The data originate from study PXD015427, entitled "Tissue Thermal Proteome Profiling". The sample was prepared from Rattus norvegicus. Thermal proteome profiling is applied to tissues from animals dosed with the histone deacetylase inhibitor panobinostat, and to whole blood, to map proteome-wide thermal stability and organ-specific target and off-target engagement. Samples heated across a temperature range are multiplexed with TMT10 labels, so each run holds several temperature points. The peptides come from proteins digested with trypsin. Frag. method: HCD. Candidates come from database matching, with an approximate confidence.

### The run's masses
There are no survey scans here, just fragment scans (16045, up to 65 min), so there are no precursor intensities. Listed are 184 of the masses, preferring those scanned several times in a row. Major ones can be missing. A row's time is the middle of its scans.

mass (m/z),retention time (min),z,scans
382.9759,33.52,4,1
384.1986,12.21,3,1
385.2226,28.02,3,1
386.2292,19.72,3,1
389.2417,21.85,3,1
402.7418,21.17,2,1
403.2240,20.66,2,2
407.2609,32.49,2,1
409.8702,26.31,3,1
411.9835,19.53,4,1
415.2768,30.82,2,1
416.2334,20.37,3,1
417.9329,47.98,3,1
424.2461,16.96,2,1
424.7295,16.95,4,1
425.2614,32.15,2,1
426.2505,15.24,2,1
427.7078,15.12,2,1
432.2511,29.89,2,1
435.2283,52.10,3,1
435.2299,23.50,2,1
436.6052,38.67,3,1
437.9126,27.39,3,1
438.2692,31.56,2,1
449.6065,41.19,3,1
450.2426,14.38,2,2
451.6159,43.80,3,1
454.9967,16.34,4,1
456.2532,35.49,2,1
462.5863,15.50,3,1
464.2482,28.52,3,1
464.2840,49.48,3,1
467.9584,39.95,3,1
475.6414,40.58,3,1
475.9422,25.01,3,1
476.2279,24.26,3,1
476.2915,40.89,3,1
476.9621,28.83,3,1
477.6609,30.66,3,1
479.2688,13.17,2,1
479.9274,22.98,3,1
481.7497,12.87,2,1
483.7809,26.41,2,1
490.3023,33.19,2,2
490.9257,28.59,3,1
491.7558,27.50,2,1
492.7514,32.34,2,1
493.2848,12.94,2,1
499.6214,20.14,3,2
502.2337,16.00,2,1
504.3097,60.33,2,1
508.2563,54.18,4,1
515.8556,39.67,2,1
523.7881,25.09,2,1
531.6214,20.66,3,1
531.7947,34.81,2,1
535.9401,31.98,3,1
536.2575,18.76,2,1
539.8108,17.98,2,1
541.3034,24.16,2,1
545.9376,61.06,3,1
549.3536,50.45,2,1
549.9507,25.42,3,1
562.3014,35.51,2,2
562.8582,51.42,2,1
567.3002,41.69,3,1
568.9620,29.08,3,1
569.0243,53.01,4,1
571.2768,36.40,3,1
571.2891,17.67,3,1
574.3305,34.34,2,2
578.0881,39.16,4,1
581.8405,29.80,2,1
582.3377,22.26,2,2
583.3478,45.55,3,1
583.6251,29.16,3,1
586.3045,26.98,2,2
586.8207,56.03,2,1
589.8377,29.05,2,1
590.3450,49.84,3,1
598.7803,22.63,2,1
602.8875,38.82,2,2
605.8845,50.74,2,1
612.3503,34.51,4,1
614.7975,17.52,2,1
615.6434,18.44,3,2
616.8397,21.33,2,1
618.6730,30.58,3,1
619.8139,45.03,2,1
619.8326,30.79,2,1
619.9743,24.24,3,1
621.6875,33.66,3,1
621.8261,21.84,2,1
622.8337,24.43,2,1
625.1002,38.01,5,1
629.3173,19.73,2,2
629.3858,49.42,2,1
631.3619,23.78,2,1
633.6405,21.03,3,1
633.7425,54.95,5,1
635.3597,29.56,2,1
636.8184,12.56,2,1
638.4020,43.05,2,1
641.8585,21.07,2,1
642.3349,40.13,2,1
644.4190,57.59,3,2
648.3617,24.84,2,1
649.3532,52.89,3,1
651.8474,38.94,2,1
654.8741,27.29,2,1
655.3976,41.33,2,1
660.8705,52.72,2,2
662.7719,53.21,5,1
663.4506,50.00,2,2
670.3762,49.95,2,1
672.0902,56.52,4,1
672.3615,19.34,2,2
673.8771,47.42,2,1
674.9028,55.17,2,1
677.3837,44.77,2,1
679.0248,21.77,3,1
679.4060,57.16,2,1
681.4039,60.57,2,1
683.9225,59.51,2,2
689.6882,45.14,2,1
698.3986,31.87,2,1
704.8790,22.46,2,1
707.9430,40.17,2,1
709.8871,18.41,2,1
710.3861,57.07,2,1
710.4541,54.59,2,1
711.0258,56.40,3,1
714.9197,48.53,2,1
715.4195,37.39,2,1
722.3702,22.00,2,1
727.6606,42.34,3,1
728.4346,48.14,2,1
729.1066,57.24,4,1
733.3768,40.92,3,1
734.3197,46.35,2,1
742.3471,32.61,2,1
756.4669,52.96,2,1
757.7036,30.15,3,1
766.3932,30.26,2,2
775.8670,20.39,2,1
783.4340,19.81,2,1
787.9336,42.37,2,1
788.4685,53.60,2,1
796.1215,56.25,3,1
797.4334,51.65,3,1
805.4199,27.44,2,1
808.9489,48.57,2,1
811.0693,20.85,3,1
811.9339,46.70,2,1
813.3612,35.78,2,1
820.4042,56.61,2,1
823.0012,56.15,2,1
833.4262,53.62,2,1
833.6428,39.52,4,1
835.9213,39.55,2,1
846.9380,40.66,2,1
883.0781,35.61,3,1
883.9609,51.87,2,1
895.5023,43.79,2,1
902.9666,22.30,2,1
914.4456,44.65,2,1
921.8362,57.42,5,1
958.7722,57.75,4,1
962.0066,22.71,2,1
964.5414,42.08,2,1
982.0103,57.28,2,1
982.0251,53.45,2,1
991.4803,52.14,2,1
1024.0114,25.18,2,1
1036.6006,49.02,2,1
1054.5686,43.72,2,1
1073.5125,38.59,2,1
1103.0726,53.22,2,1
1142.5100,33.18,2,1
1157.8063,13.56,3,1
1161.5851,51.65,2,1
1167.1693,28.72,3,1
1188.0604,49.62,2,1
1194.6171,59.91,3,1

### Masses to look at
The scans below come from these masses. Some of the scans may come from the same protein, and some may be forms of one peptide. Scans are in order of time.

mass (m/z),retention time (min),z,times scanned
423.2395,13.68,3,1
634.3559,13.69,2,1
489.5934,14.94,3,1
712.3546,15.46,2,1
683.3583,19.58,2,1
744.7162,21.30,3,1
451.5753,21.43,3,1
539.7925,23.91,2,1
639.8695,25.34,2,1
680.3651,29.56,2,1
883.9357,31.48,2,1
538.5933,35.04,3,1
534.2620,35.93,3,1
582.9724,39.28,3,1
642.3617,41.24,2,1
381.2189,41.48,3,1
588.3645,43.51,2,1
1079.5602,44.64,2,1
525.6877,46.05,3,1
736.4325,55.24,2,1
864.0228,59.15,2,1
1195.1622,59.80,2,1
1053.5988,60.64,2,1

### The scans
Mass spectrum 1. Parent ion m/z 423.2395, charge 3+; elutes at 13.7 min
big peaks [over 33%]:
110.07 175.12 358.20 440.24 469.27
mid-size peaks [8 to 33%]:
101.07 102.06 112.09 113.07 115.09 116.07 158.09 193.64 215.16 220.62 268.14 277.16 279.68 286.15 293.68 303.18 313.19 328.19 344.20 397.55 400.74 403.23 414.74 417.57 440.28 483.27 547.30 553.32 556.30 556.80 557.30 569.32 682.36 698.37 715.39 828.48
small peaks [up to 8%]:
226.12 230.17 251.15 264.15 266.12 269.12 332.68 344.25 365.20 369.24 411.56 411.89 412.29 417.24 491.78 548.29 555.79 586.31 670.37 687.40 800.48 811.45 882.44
Fragment ions: {"175.12": "y1 +R", "303.18": "y2 +Q", "440.24": "y3 +H", "220.62": "y3++", "553.32": "y4 +L", "277.16": "y4++", "682.36": "y5 +E", "882.44": "y7 +AE", "193.64": "b1++ +[TMT6plex]-R", "293.68": "b3++ +AE", "715.39": "b4 +E", "358.20": "b4++", "828.48": "b5 +L", "414.74": "b5++", "483.27": "b6++ +H", "547.30": "b7++ +Q", "158.09": "y1-NH3", "286.15": "y2-NH3", "332.68": "y5-H2O++", "440.28": "b2-NH3", "569.32": "b3-NH3", "698.37": "b4-NH3", "811.45": "b5-NH3", "687.40": "a4", "800.48": "a5", "417.24": "precursor-H2O+++", "417.57": "precursor-NH3+++", "251.15": "int LH", "266.12": "int HQ", "101.07": "imm(Q)", "102.06": "imm(E)", "110.07": "imm(H)", "112.09": "imm(R-NH3)", "230.17": "whole tag"}
Candidate sequences:
  [TMT6plex]-RAEELHQR (99%)

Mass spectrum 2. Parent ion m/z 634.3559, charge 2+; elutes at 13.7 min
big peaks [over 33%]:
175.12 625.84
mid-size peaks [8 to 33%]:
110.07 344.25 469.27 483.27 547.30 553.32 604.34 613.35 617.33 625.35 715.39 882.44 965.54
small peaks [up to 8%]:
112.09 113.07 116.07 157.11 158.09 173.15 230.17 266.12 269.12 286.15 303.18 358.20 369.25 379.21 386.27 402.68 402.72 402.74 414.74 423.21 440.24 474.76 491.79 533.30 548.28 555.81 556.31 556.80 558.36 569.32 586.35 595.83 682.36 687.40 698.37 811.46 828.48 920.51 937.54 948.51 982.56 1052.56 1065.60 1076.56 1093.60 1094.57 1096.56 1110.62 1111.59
The same neutral mass as scan 1, at another charge and at about the same time. The peaks in common include scan 1's b6++, b7++, y1, y2, y3, y4, y5 and y7.
Fragment ions: {"175.12": "y1 +R", "303.18": "y2 +Q", "440.24": "y3 +H", "553.32": "y4 +L", "682.36": "y5 +E", "882.44": "y7 +AE", "386.27": "b1 +[TMT6plex]-R", "586.35": "b3 +AE", "715.39": "b4 +E", "358.20": "b4++", "828.48": "b5 +L", "414.74": "b5++", "965.54": "b6 +H", "483.27": "b6++", "1093.60": "b7 +Q", "547.30": "b7++", "157.11": "y1-H2O", "158.09": "y1-NH3", "286.15": "y2-NH3", "423.21": "y3-NH3", "569.32": "b3-NH3", "698.37": "b4-NH3", "948.51": "b6-NH3", "474.76": "b6-NH3++", "558.36": "a3", "687.40": "a4", "937.54": "a6", "1065.60": "a7", "625.35": "precursor-H2O++", "625.84": "precursor-NH3++", "266.12": "int HQ", "379.21": "int LHQ", "110.07": "imm(H)", "112.09": "imm(R-NH3)", "230.17": "whole tag"}
Candidate sequences:
  [TMT6plex]-RAEELHQR (99%)

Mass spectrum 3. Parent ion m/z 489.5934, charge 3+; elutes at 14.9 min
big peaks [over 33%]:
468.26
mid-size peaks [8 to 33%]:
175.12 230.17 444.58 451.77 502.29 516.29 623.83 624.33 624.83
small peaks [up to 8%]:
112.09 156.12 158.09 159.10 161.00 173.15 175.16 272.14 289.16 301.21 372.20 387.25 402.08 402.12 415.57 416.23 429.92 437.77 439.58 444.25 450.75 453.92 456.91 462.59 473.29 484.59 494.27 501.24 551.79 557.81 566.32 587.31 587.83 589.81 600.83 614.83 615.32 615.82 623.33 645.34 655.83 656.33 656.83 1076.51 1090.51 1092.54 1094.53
Fragment ions: {"175.12": "y1 +R", "289.16": "y2 +N", "301.21": "b1 +[TMT6plex]-A", "416.23": "b2 +D", "387.25": "b3++ +K[TMT6plex]", "451.77": "b4++ +E", "516.29": "b5++ +E", "589.81": "b6++ +M[Oxidation]", "158.09": "y1-NH3", "272.14": "y2-NH3", "372.20": "y3-CH4SO", "501.24": "y4-CH4SO", "468.26": "precursor-CH4SO+++", "112.09": "imm(R-NH3)", "230.17": "whole tag"}
Candidate sequences:
  [TMT6plex]-ADK[TMT6plex]EEM[Oxidation]NR (90%)

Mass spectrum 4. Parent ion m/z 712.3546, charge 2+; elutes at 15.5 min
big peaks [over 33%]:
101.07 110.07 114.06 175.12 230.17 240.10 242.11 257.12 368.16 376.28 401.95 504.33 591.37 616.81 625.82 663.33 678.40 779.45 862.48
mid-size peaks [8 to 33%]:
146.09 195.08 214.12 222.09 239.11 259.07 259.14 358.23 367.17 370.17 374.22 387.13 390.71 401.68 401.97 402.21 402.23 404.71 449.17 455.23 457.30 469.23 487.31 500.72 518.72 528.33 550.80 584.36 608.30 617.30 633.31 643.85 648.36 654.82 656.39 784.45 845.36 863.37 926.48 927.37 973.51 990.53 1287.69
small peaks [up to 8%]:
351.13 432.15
Fragment ions: {"376.28": "y1 +K[TMT6plex]", "504.33": "y2 +Q", "591.37": "y3 +S", "678.40": "y4 +S", "779.45": "y5 +T", "926.48": "y6 +M[Oxidation]", "114.06": "b1 +[Acetyl]-A", "242.11": "b2 +Q", "370.17": "b3 +Q", "487.31": "y2-NH3", "862.48": "y6-CH4SO", "455.23": "y6-NH3++", "214.12": "a2", "101.07": "imm(Q)", "230.17": "whole tag"}
Candidate sequences:
  [Acetyl]-AQQQM[Oxidation]TSSQK[TMT6plex] (99%)

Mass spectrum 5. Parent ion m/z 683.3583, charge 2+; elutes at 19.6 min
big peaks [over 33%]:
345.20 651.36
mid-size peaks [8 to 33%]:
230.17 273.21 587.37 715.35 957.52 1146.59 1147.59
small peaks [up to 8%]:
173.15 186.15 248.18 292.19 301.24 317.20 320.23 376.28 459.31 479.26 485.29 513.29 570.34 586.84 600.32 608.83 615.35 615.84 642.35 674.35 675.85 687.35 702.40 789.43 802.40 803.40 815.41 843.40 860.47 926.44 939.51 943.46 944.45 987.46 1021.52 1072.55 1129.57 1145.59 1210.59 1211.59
Fragment ions: {"376.28": "y1 +K[TMT6plex]", "1021.52": "y7", "345.20": "b1 +[TMT6plex]-D", "513.29": "b3 +PA", "600.32": "b4 +S", "715.35": "b5 +D", "843.40": "b6 +Q", "459.31": "y2-CH4SO", "587.37": "y3-CH4SO", "702.40": "y4-CH4SO", "789.43": "y5-CH4SO", "860.47": "y6-CH4SO", "957.52": "y7-CH4SO", "926.44": "b7-CH4SO", "317.20": "a1", "485.29": "a3", "687.35": "a5", "815.41": "a6", "651.36": "precursor-CH4SO++", "674.35": "precursor-H2O++", "230.17": "whole tag"}
Candidate sequences:
  [TMT6plex]-DPASDQM[Oxidation]K[TMT6plex] (99%)

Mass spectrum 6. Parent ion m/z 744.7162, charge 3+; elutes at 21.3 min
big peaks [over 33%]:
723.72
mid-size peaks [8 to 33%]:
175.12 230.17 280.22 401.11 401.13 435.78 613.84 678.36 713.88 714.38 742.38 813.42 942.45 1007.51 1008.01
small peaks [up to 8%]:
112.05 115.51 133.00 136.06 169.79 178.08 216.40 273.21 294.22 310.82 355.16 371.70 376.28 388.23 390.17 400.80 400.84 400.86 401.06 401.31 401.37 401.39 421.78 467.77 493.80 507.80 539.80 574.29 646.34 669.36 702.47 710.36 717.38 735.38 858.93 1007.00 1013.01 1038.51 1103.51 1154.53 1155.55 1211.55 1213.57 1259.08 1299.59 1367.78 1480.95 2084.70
Fragment ions: {"175.12": "y1 +R", "388.23": "y4 +AAA", "574.29": "y6 +GE", "742.38": "y8 +PA", "371.70": "y8++", "813.42": "y9 +A", "942.45": "y10 +E", "1154.53": "y12 +PD", "1211.55": "y13 +G", "294.22": "b1++ +[TMT6plex]-K[TMT6plex]", "467.77": "b4++ +M[Oxidation]AE", "539.80": "b6++ +SG", "710.36": "b9++ +PDE", "230.17": "whole tag"}
Candidate sequences:
  [TMT6plex]-K[TMT6plex]M[Oxidation]AESGPDEAPAGEAAAR (99%)

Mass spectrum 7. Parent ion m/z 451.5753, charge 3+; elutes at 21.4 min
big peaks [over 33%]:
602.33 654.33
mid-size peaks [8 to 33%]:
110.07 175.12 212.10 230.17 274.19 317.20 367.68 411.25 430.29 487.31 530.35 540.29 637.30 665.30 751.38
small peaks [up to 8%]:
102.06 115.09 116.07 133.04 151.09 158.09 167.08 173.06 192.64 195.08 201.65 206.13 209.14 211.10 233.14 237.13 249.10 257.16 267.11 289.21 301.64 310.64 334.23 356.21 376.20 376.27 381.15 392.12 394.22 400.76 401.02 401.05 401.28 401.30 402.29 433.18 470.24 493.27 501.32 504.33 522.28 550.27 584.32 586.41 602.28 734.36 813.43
Fragment ions: {"175.12": "y1 +R", "274.19": "y2 +V", "411.25": "y3 +H", "206.13": "y3++", "540.29": "y4 +E", "654.33": "y5 +N", "751.38": "y6 +P", "376.20": "y6++", "317.20": "b1 +[TMT6plex]-S", "430.29": "b2 +I", "487.31": "b3 +G", "602.33": "b4 +D", "813.43": "b6 +PN", "158.09": "y1-NH3", "257.16": "y2-NH3", "394.22": "y3-NH3", "522.28": "y4-H2O", "637.30": "y5-NH3", "734.36": "y6-NH3", "367.68": "y6-NH3++", "584.32": "b4-H2O", "289.21": "a1", "402.29": "a2", "173.06": "int GD", "209.14": "int HV-CO", "212.10": "int PN", "237.13": "int HV", "249.10": "int EH-H2O", "267.11": "int EH", "381.15": "int NEH", "102.06": "imm(E)", "110.07": "imm(H)", "230.17": "whole tag"}
Candidate sequences:
  [TMT6plex]-SIGDPNEHVR (99%)

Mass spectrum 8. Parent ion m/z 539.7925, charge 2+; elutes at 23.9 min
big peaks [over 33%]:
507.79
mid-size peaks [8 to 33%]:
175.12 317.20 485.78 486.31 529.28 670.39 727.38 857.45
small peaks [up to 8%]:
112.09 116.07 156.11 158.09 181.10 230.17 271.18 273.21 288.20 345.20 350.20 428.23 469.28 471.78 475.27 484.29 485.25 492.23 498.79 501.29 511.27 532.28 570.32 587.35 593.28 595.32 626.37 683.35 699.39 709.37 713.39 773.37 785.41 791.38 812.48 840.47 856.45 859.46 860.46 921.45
Fragment ions: {"175.12": "y1 +R", "288.20": "y2 +I", "486.31": "y4 +PT", "587.35": "y5 +T", "345.20": "b1 +[TMT6plex]-D", "492.23": "b2 +M[Oxidation]", "593.28": "b3 +T", "791.38": "b5 +PT", "158.09": "y1-NH3", "271.18": "y2-NH3", "469.28": "y4-NH3", "570.32": "y5-NH3", "670.39": "y6-CH4SO", "428.23": "b2-CH4SO", "529.28": "b3-CH4SO", "727.38": "b5-CH4SO", "773.37": "b5-H2O", "840.47": "b6-CH4SO", "317.20": "a1", "507.79": "precursor-CH4SO++", "112.09": "imm(R-NH3)", "230.17": "whole tag"}
Candidate sequences:
  [TMT6plex]-DM[Oxidation]TPTIR (99%)

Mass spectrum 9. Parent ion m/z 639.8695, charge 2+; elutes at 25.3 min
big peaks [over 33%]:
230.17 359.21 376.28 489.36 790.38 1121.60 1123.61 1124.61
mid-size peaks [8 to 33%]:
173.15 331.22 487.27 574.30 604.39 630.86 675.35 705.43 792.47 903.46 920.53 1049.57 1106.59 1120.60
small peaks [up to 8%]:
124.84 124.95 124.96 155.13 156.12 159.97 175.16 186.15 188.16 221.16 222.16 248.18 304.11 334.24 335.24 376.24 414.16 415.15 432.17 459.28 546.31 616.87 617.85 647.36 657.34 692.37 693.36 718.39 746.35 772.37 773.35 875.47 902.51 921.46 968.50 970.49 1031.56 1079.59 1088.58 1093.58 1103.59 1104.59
Fragment ions: {"376.28": "y1 +K[TMT6plex]", "489.36": "y2 +I", "604.39": "y3 +D", "705.43": "y4 +T", "792.47": "y5 +S", "920.53": "y6 +Q", "359.21": "b1 +[TMT6plex]-E", "487.27": "b2 +Q", "574.30": "b3 +S", "675.35": "b4 +T", "790.38": "b5 +D", "903.46": "b6 +I", "902.51": "y6-H2O", "657.34": "b4-H2O", "772.37": "b5-H2O", "773.35": "b5-NH3", "331.22": "a1", "459.28": "a2", "546.31": "a3", "647.36": "a4", "875.47": "a6", "630.86": "precursor-H2O++", "304.11": "int STD", "432.17": "int QSTD", "230.17": "whole tag"}
Candidate sequences:
  [TMT6plex]-EQSTDIK[TMT6plex] (95%)

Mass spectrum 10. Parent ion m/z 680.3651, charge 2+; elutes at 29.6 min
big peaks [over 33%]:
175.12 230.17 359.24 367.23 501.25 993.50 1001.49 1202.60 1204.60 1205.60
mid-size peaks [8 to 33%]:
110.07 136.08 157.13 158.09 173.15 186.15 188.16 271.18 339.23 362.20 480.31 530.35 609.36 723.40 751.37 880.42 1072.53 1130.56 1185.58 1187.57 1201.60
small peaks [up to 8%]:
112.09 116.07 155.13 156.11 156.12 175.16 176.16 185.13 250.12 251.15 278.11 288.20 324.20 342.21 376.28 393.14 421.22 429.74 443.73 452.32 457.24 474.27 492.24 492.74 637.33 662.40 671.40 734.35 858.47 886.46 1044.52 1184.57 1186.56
Fragment ions: {"175.12": "y1 +R", "288.20": "y2 +I", "359.24": "y3 +A", "474.27": "y4 +D", "637.33": "y5 +Y", "751.37": "y6 +N", "880.42": "y7 +E", "993.50": "y8 +L", "367.23": "b1 +[TMT6plex]-H", "480.31": "b2 +L", "609.36": "b3 +E", "723.40": "b4 +N", "362.20": "b4++", "886.46": "b5 +Y", "443.73": "b5++", "1001.49": "b6 +D", "501.25": "b6++", "1072.53": "b7 +A", "158.09": "y1-NH3", "271.18": "y2-NH3", "342.21": "y3-NH3", "457.24": "y4-NH3", "734.35": "y6-NH3", "492.24": "b6-H2O++", "492.74": "b6-NH3++", "339.23": "a1", "452.32": "a2", "858.47": "a5", "1044.52": "a7", "157.13": "int AI-CO", "185.13": "int AI", "250.12": "int NY-CO", "278.11": "int NY", "393.14": "int NYD", "110.07": "imm(H)", "112.09": "imm(R-NH3)", "136.08": "imm(Y)", "230.17": "whole tag"}
Candidate sequences:
  [TMT6plex]-HLENYDAIR (99%)

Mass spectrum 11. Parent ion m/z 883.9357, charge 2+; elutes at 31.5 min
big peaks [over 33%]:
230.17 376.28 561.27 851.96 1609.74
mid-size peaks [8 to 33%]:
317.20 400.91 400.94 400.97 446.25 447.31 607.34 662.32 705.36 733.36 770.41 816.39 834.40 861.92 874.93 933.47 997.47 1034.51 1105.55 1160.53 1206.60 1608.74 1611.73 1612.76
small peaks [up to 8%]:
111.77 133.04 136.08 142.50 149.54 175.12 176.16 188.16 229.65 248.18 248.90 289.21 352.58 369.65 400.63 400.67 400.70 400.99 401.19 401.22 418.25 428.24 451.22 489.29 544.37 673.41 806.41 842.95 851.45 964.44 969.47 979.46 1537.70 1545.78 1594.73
Fragment ions: {"376.28": "y1 +K[TMT6plex]", "447.31": "y2 +A", "607.34": "y3 +C[Carbamidomethyl]", "770.41": "y4 +Y", "933.47": "y5 +Y", "1034.51": "y6 +T", "1105.55": "y7 +A", "1206.60": "y8 +T", "317.20": "b1 +[TMT6plex]-S", "446.25": "b2 +E", "561.27": "b3 +D", "662.32": "b4 +T", "733.36": "b5 +A", "834.40": "b6 +T", "997.47": "b7 +Y", "1160.53": "b8 +Y", "428.24": "b2-H2O", "816.39": "b6-H2O", "979.46": "b7-H2O", "289.21": "a1", "418.25": "a2", "705.36": "a5", "806.41": "a6", "969.47": "a7", "874.93": "precursor-H2O++", "133.04": "imm(C(cam))", "136.08": "imm(Y)", "230.17": "whole tag"}
Candidate sequences:
  [TMT6plex]-SEDTATYYC[Carbamidomethyl]AK[TMT6plex] (99%)

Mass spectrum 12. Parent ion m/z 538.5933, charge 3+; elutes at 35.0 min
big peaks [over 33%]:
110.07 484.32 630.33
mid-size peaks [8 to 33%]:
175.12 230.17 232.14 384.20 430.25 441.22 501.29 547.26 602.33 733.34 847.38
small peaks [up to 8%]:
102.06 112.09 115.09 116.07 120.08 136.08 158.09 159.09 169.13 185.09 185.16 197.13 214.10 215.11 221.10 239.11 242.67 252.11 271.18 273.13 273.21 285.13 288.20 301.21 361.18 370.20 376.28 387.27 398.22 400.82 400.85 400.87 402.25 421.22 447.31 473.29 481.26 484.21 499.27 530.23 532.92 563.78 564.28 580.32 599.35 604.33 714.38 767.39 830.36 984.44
Fragment ions: {"175.12": "y1 +R", "232.14": "y2 +G", "361.18": "y3 +E", "547.26": "y4 +W", "733.34": "y5 +W", "847.38": "y6 +N", "984.44": "y7 +H", "301.21": "b1 +[TMT6plex]-A", "430.25": "b2 +E", "501.29": "b3 +A", "630.33": "b4 +E", "767.39": "b5 +H", "384.20": "b5++", "441.22": "b6++ +N", "158.09": "y1-NH3", "215.11": "y2-NH3", "530.23": "y4-NH3", "830.36": "y6-NH3", "484.21": "y7-NH3++", "273.21": "a1", "402.25": "a2", "473.29": "a3", "602.33": "a4", "532.92": "precursor-NH3+++", "252.11": "int HN", "102.06": "imm(E)", "110.07": "imm(H)", "112.09": "imm(R-NH3)", "159.09": "imm(W)", "230.17": "whole tag"}
Candidate sequences:
  [TMT6plex]-AEAEHNWWEGR (99%)

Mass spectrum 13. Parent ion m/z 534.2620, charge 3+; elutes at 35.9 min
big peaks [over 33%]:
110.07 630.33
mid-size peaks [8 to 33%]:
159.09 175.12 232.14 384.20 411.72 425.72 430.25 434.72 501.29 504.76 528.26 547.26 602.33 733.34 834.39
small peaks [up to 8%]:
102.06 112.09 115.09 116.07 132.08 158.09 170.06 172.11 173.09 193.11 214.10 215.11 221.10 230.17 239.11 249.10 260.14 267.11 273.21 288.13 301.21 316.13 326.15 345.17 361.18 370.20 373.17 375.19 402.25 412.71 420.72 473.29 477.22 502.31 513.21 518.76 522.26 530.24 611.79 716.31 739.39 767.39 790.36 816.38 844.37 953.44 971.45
Fragment ions: {"175.12": "y1 +R", "232.14": "y2 +G", "361.18": "y3 +E", "547.26": "y4 +W", "733.34": "y5 +W", "834.39": "y6 +T", "971.45": "y7 +H", "301.21": "b1 +[TMT6plex]-A", "430.25": "b2 +E", "501.29": "b3 +A", "630.33": "b4 +E", "767.39": "b5 +H", "384.20": "b5++", "434.72": "b6++ +T", "158.09": "y1-NH3", "215.11": "y2-NH3", "530.24": "y4-NH3", "716.31": "y5-NH3", "816.38": "y6-H2O", "953.44": "y7-H2O", "477.22": "y7-H2O++", "375.19": "b5-H2O++", "425.72": "b6-H2O++", "518.76": "b7-H2O++", "611.79": "b8-H2O++", "273.21": "a1", "402.25": "a2", "473.29": "a3", "602.33": "a4", "739.39": "a5", "528.26": "precursor-H2O+++", "221.10": "int HT-H2O", "239.11": "int HT", "249.10": "int EH-H2O", "260.14": "int TW-CO", "267.11": "int EH", "288.13": "int TW", "316.13": "int WE", "345.17": "int WW-CO", "373.17": "int WW", "102.06": "imm(E)", "110.07": "imm(H)", "112.09": "imm(R-NH3)", "159.09": "imm(W)", "230.17": "whole tag"}
Candidate sequences:
  [TMT6plex]-AEAEHTWWEGR (99%)

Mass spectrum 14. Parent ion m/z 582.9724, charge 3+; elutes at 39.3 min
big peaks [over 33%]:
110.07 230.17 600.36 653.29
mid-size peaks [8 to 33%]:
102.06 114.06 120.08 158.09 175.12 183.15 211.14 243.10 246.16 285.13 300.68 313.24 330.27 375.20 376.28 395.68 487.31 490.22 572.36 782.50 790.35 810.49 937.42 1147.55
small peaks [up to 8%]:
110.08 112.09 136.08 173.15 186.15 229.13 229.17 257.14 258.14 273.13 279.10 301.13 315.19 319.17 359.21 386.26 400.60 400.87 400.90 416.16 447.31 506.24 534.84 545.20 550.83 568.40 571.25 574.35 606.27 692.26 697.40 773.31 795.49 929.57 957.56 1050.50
Fragment ions: {"175.12": "y1 +R", "246.16": "y2 +A", "375.20": "y3 +E", "490.22": "y4 +D", "653.29": "y5 +Y", "790.35": "y6 +H", "395.68": "y6++", "937.42": "y7 +F", "1050.50": "y8 +L", "1147.55": "y9 +P", "114.06": "b1 +[Acetyl]-A", "243.10": "b2 +E", "600.36": "b3 +K[TMT6plex]", "300.68": "b3++", "697.40": "b4 +P", "810.49": "b5 +L", "957.56": "b6 +F", "158.09": "y1-NH3", "229.13": "y2-NH3", "773.31": "y6-NH3", "572.36": "a3", "782.50": "a5", "929.57": "a6", "183.15": "int PL-CO", "211.14": "int PL", "257.14": "int FH-CO", "273.13": "int HY-CO", "279.10": "int YD", "285.13": "int FH", "301.13": "int HY", "416.16": "int HYD", "487.31": "int EK[TMT6plex]", "545.20": "int HYDE", "568.40": "int K[TMT6plex]PL", "102.06": "imm(E)", "110.07": "imm(H)", "112.09": "imm(R-NH3)", "120.08": "imm(F)", "136.08": "imm(Y)", "230.17": "whole tag"}
Candidate sequences:
  [Acetyl]-AEK[TMT6plex]PLFHYDEAR (99%)

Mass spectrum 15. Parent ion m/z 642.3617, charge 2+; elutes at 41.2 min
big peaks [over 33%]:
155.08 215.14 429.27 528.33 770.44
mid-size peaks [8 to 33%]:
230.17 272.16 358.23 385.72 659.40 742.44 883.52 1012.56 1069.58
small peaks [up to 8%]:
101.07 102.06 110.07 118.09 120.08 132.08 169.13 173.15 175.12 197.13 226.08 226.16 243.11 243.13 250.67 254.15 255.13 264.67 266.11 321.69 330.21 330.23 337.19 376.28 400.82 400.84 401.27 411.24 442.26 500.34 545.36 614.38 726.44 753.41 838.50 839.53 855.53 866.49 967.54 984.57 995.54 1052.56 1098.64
Fragment ions: {"118.09": "y1 +V", "215.14": "y2 +P", "272.16": "y3 +G", "358.23": "b1 +[TMT6plex]-Q", "429.27": "b2 +A", "528.33": "b3 +V", "770.44": "b5 +NQ", "883.52": "b6 +L", "1012.56": "b7 +E", "1069.58": "b8 +G", "197.13": "y2-H2O", "254.15": "y3-H2O", "753.41": "b5-NH3", "866.49": "b6-NH3", "995.54": "b7-NH3", "1052.56": "b8-NH3", "330.23": "a1", "401.27": "a2", "500.34": "a3", "742.44": "a5", "855.53": "a6", "984.57": "a7", "155.08": "int GP", "243.11": "int NQ", "243.13": "int LE", "101.07": "imm(Q)", "102.06": "imm(E)", "230.17": "whole tag"}
Candidate sequences:
  [TMT6plex]-QAVNQLEGPV (99%)

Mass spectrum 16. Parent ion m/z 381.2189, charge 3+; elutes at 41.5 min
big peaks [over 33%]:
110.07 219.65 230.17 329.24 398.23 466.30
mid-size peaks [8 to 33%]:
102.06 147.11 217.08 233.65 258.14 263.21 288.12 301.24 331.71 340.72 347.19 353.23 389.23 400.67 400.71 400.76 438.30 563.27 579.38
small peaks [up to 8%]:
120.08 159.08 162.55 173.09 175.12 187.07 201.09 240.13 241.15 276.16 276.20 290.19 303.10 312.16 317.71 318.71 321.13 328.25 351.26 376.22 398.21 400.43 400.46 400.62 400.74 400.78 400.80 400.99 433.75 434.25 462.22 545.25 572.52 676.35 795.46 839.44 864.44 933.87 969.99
Fragment ions: {"175.12": "y1 +R", "563.27": "y4 +DLC[Carbamidomethyl]", "676.35": "y5 +L", "466.30": "b2 +[TMT6plex]-HV", "233.65": "b2++", "579.38": "b3 +L", "290.19": "b3++", "545.25": "y4-H2O", "438.30": "a2", "110.07": "imm(H)", "230.17": "whole tag"}
Candidate sequences:
  [TMT6plex]-HVLDLC[Carbamidomethyl]R (35%)

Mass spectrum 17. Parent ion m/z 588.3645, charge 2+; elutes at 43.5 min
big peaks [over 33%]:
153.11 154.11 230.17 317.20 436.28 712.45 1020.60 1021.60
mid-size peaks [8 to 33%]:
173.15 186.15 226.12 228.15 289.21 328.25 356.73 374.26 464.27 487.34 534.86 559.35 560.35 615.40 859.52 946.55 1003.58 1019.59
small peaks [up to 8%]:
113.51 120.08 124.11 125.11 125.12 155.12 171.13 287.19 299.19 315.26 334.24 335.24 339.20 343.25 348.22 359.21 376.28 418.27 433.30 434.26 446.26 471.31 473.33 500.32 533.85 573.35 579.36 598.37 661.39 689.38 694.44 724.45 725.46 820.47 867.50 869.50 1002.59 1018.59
Fragment ions: {"376.28": "y1 +K[TMT6plex]", "615.40": "y4 +PAA", "712.45": "y5 +P", "356.73": "y5++", "859.52": "y6 +F", "317.20": "b1 +[TMT6plex]-S", "464.27": "b2 +F", "598.37": "y4-NH3", "348.22": "y5-NH3++", "446.26": "b2-H2O", "289.21": "a1", "436.28": "a2", "579.36": "precursor-H2O++", "120.08": "imm(F)", "230.17": "whole tag"}
Candidate sequences:
  [TMT6plex]-SFPPAAK[TMT6plex] (90%)

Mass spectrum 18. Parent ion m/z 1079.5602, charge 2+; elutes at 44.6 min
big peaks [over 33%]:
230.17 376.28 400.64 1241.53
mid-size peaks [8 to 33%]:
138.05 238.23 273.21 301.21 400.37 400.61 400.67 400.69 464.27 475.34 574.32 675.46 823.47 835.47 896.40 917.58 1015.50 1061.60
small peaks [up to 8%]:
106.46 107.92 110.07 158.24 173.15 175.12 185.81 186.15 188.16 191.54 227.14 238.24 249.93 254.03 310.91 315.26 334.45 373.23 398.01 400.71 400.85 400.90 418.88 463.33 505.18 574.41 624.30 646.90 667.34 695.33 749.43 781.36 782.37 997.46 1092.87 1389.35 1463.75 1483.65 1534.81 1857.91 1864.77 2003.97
Fragment ions: {"376.28": "y1 +K[TMT6plex]", "475.34": "y2 +V", "574.41": "y3 +V", "675.46": "y4 +T", "917.58": "y6 +LE", "1534.81": "y12", "1857.91": "y14 +YC[Carbamidomethyl]", "301.21": "b1 +[TMT6plex]-A", "464.27": "b2 +Y", "624.30": "b3 +C[Carbamidomethyl]", "695.33": "b4 +A", "782.37": "b5 +S", "896.40": "b6 +N", "997.46": "b7 +T", "1241.53": "b9 +ED", "1483.65": "b11 +LE", "273.21": "a1", "667.34": "a4", "230.17": "whole tag"}
Candidate sequences:
  [TMT6plex]-AYC[Carbamidomethyl]ASNTEDLETVVK[TMT6plex] (99%)

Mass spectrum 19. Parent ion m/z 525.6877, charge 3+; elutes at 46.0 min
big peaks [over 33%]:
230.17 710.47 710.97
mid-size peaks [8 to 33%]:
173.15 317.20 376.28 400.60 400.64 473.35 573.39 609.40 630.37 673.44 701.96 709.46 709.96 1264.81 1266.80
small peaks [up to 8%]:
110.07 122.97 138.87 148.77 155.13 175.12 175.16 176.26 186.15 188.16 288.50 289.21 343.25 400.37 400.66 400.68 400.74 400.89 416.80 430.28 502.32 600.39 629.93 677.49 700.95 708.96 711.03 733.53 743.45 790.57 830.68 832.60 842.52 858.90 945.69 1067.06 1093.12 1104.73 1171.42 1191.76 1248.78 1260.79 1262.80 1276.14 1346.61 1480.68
Fragment ions: {"376.28": "y1 +K[TMT6plex]", "733.53": "y2 +K[TMT6plex]", "832.60": "y3 +V", "416.80": "y3++", "945.69": "y4 +I", "473.35": "y4++", "573.39": "y6++ +AE", "629.93": "y7++ +L", "317.20": "b1 +[TMT6plex]-S", "430.28": "b2 +L", "630.37": "b4 +AE", "743.45": "b5 +I", "842.52": "b6 +V", "600.39": "b7++ +K[TMT6plex]", "289.21": "a1", "230.17": "whole tag"}
Candidate sequences:
  [TMT6plex]-SLAEIVK[TMT6plex]K[TMT6plex] (99%)

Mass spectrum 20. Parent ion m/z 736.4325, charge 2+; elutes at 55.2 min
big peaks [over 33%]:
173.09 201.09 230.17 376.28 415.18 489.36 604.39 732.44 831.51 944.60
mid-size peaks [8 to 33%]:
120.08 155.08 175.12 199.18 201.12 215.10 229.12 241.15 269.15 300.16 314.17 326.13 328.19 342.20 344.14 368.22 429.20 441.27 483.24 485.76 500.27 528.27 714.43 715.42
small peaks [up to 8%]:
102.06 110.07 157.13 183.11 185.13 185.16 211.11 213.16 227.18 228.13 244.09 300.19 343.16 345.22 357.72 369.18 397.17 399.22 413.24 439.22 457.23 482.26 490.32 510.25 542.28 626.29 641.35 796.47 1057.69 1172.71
Fragment ions: {"376.28": "y1 +K[TMT6plex]", "489.36": "y2 +L", "604.39": "y3 +D", "732.44": "y4 +Q", "831.51": "y5 +V", "944.60": "y6 +I", "1057.69": "y7 +L", "1172.71": "y8 +D", "201.09": "b2 +AE", "300.16": "b3 +V", "415.18": "b4 +D", "528.27": "b5 +L", "641.35": "b6 +I", "714.43": "y4-H2O", "715.42": "y4-NH3", "397.17": "b4-H2O", "510.25": "b5-H2O", "173.09": "a2", "500.27": "a5", "185.16": "int IV-CO", "199.18": "int LI-CO", "201.12": "int EV-CO", "211.11": "int EV-H2O", "213.16": "int IV", "215.10": "int VD", "227.18": "int LI", "228.13": "int VQ", "229.12": "int EV", "244.09": "int QD", "326.13": "int EVD-H2O", "328.19": "int VDL", "342.20": "int DLI", "343.16": "int VQD", "344.14": "int EVD", "441.27": "int VDLI", "457.23": "int EVDL", "102.06": "imm(E)", "230.17": "whole tag"}
Candidate sequences:
  AEVDLIVQDLK[TMT6plex] (99%)

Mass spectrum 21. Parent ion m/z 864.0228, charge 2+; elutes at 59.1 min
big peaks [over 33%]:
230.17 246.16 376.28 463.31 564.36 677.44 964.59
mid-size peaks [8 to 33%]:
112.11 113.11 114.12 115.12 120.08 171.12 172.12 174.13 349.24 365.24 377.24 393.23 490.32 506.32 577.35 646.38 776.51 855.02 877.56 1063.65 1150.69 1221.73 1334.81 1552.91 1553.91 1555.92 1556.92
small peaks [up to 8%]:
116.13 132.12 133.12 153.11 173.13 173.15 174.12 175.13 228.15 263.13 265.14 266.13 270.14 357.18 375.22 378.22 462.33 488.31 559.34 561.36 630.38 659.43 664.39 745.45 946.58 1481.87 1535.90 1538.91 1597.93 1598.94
Fragment ions: {"376.28": "y1 +K[TMT6plex]", "490.32": "y2 +N", "577.35": "y3 +S", "664.39": "y4 +S", "1063.65": "b5", "1150.69": "b6 +S", "559.34": "y3-H2O", "646.38": "y4-H2O", "855.02": "precursor-H2O++", "120.08": "imm(F)", "230.17": "whole tag"}
Candidate sequences:
  [TMT6plex]-VK[TMT6plex]ETFSSNK[TMT6plex] (35%)
  [TMT6plex]-IFSEK[TMT6plex]SSNK[TMT6plex] (15%)

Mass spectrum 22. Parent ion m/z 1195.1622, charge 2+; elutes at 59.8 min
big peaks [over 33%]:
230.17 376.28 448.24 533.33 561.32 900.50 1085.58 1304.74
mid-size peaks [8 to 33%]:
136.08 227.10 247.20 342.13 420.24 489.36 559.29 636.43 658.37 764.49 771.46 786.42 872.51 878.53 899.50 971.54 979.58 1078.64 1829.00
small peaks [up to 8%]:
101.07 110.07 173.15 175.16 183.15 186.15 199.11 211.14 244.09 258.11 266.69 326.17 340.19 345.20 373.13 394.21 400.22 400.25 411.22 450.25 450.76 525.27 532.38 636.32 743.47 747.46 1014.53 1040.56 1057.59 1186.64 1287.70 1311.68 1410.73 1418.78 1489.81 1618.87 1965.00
Fragment ions: {"376.28": "y1 +K[TMT6plex]", "489.36": "y2 +L", "636.43": "y3 +F", "764.49": "y4 +Q", "878.53": "y5 +N", "979.58": "y6 +T", "1078.64": "y7 +V", "1304.74": "y9 +PE", "1418.78": "y10 +N", "1489.81": "y11 +A", "1618.87": "y12 +E", "1829.00": "y14 +PL", "448.24": "b1 +[TMT6plex]-W[Dioxidation]", "561.32": "b2 +L", "771.46": "b4 +PL", "900.50": "b5 +E", "971.54": "b6 +A", "1085.58": "b7 +N", "1311.68": "b9 +PE", "747.46": "y4-NH3", "1287.70": "y9-NH3", "420.24": "a1", "533.33": "a2", "743.47": "a4", "872.51": "a5", "1057.59": "a7", "1186.64": "precursor-NH3++", "183.15": "int LP-CO", "199.11": "int PE-CO", "211.14": "int LP", "227.10": "int PE", "326.17": "int PEV", "340.19": "int PLE", "411.22": "int PLEA", "525.27": "int PLEAN", "101.07": "imm(Q)", "230.17": "whole tag"}
Candidate sequences:
  [TMT6plex]-W[Dioxidation]LPLEANPEVTNQFLK[TMT6plex] (90%)

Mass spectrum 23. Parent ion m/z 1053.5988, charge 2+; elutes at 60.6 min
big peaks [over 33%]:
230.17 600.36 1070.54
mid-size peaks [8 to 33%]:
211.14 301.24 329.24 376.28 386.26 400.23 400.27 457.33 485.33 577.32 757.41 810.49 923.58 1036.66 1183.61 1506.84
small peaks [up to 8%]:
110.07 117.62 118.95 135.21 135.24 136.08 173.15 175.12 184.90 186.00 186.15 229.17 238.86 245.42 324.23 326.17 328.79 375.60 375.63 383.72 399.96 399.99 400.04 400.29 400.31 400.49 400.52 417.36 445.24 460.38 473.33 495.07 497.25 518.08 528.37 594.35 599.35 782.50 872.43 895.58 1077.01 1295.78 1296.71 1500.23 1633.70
Fragment ions: {"376.28": "y1 +K[TMT6plex]", "594.35": "y2 +W[Dioxidation]", "757.41": "y3 +Y", "872.43": "y4 +D", "1070.54": "y6 +PT", "1183.61": "y7 +I", "1296.71": "y8 +I", "1506.84": "y10 +PL", "329.24": "b1 +[TMT6plex]-V", "386.26": "b2 +G", "485.33": "b3 +V", "600.36": "b4 +D", "810.49": "b6 +PL", "923.58": "b7 +I", "1036.66": "b8 +I", "577.32": "y2-NH3", "301.24": "a1", "457.33": "a3", "782.50": "a6", "895.58": "a7", "211.14": "int PL", "324.23": "int PLI", "326.17": "int DPL", "136.08": "imm(Y)", "230.17": "whole tag"}
Candidate sequences:
  [TMT6plex]-VGVDPLIIPTDYW[Dioxidation]K[TMT6plex] (90%)

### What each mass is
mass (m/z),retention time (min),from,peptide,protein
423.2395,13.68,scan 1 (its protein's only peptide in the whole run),[TMT6plex]-RAEELHQR,Tbcc (rests on one peptide)
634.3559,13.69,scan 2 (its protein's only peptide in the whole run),[TMT6plex]-RAEELHQR,Tbcc (rests on one peptide)
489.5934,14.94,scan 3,[TMT6plex]-ADK[TMT6plex]EEM[Oxidation]NR,Atp6v1c1
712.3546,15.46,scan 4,[Acetyl]-AQQQM[Oxidation]TSSQK[TMT6plex],Ube2r2
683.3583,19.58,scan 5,[TMT6plex]-DPASDQM[Oxidation]K[TMT6plex],Cat
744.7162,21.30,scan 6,[TMT6plex]-K[TMT6plex]M[Oxidation]AESGPDEAPAGEAAAR,Oxr1
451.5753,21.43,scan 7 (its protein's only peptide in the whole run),[TMT6plex]-SIGDPNEHVR,Mdn1 (rests on one peptide)
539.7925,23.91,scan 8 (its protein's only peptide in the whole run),[TMT6plex]-DM[Oxidation]TPTIR,Ebag9 (rests on one peptide)
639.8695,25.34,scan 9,[TMT6plex]-EQSTDIK[TMT6plex],Oxr1
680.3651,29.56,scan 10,[TMT6plex]-HLENYDAIR,Uchl3
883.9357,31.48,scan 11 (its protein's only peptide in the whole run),[TMT6plex]-SEDTATYYC[Carbamidomethyl]AK[TMT6plex],Ighg (rests on one peptide)
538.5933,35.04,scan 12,[TMT6plex]-AEAEHNWWEGR,a variant or close relative of Vav1
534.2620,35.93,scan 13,[TMT6plex]-AEAEHTWWEGR,Vav1
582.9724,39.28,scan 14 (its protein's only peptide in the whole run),[Acetyl]-AEK[TMT6plex]PLFHYDEAR,Gsta6 (rests on one peptide)
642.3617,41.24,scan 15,[TMT6plex]-QAVNQLEGPV,Scly
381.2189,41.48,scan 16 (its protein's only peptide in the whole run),[TMT6plex]-HVLDLC[Carbamidomethyl]R (only a guess),"Extl3, if the peptide is right (rests on one peptide)"
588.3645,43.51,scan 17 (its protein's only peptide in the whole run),[TMT6plex]-SFPPAAK[TMT6plex],Lig3 (rests on one peptide)
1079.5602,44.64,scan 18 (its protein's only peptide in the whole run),[TMT6plex]-AYC[Carbamidomethyl]ASNTEDLETVVK[TMT6plex],Abhd1 (rests on one peptide)
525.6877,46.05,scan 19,[TMT6plex]-SLAEIVK[TMT6plex]K[TMT6plex],Atp6v1c1
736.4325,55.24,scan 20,AEVDLIVQDLK[TMT6plex],Scly
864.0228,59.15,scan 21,[TMT6plex]-VK[TMT6plex]ETFSSNK[TMT6plex] (only a guess),-
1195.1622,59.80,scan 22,[TMT6plex]-W[Dioxidation]LPLEANPEVTNQFLK[TMT6plex],Uchl3
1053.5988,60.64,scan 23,[TMT6plex]-VGVDPLIIPTDYW[Dioxidation]K[TMT6plex],Xpnpep1

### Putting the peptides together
- Scans 3 and 19: 2 peptides of V-type proton ATPase subunit C 1 (Atp6v1c1, Q5FVI6). These scans cover residues 165-172 and 260-267 of its 382 residues.
- Scans 6 and 9: 2 peptides of Oxidation resistance protein 1 (Oxr1, Q4V8B0). These scans cover residues 432-438 and 625-642 of its 839 residues.
- Scans 10 and 22: 2 peptides of Ubiquitin carboxyl-terminal hydrolase isozyme L3 (Uchl3, Q91Y78). These scans cover residues 6-21 and 137-145 of its 230 residues.
- Scans 12 and 13: 2 peptides of Proto-oncogene vav (Vav1, P54100) or of its close relatives.
- Scans 15 and 20: 2 peptides of Selenocysteine lyase (Scly, Q68FT9). These scans cover residues 412-432 of its 432 residues.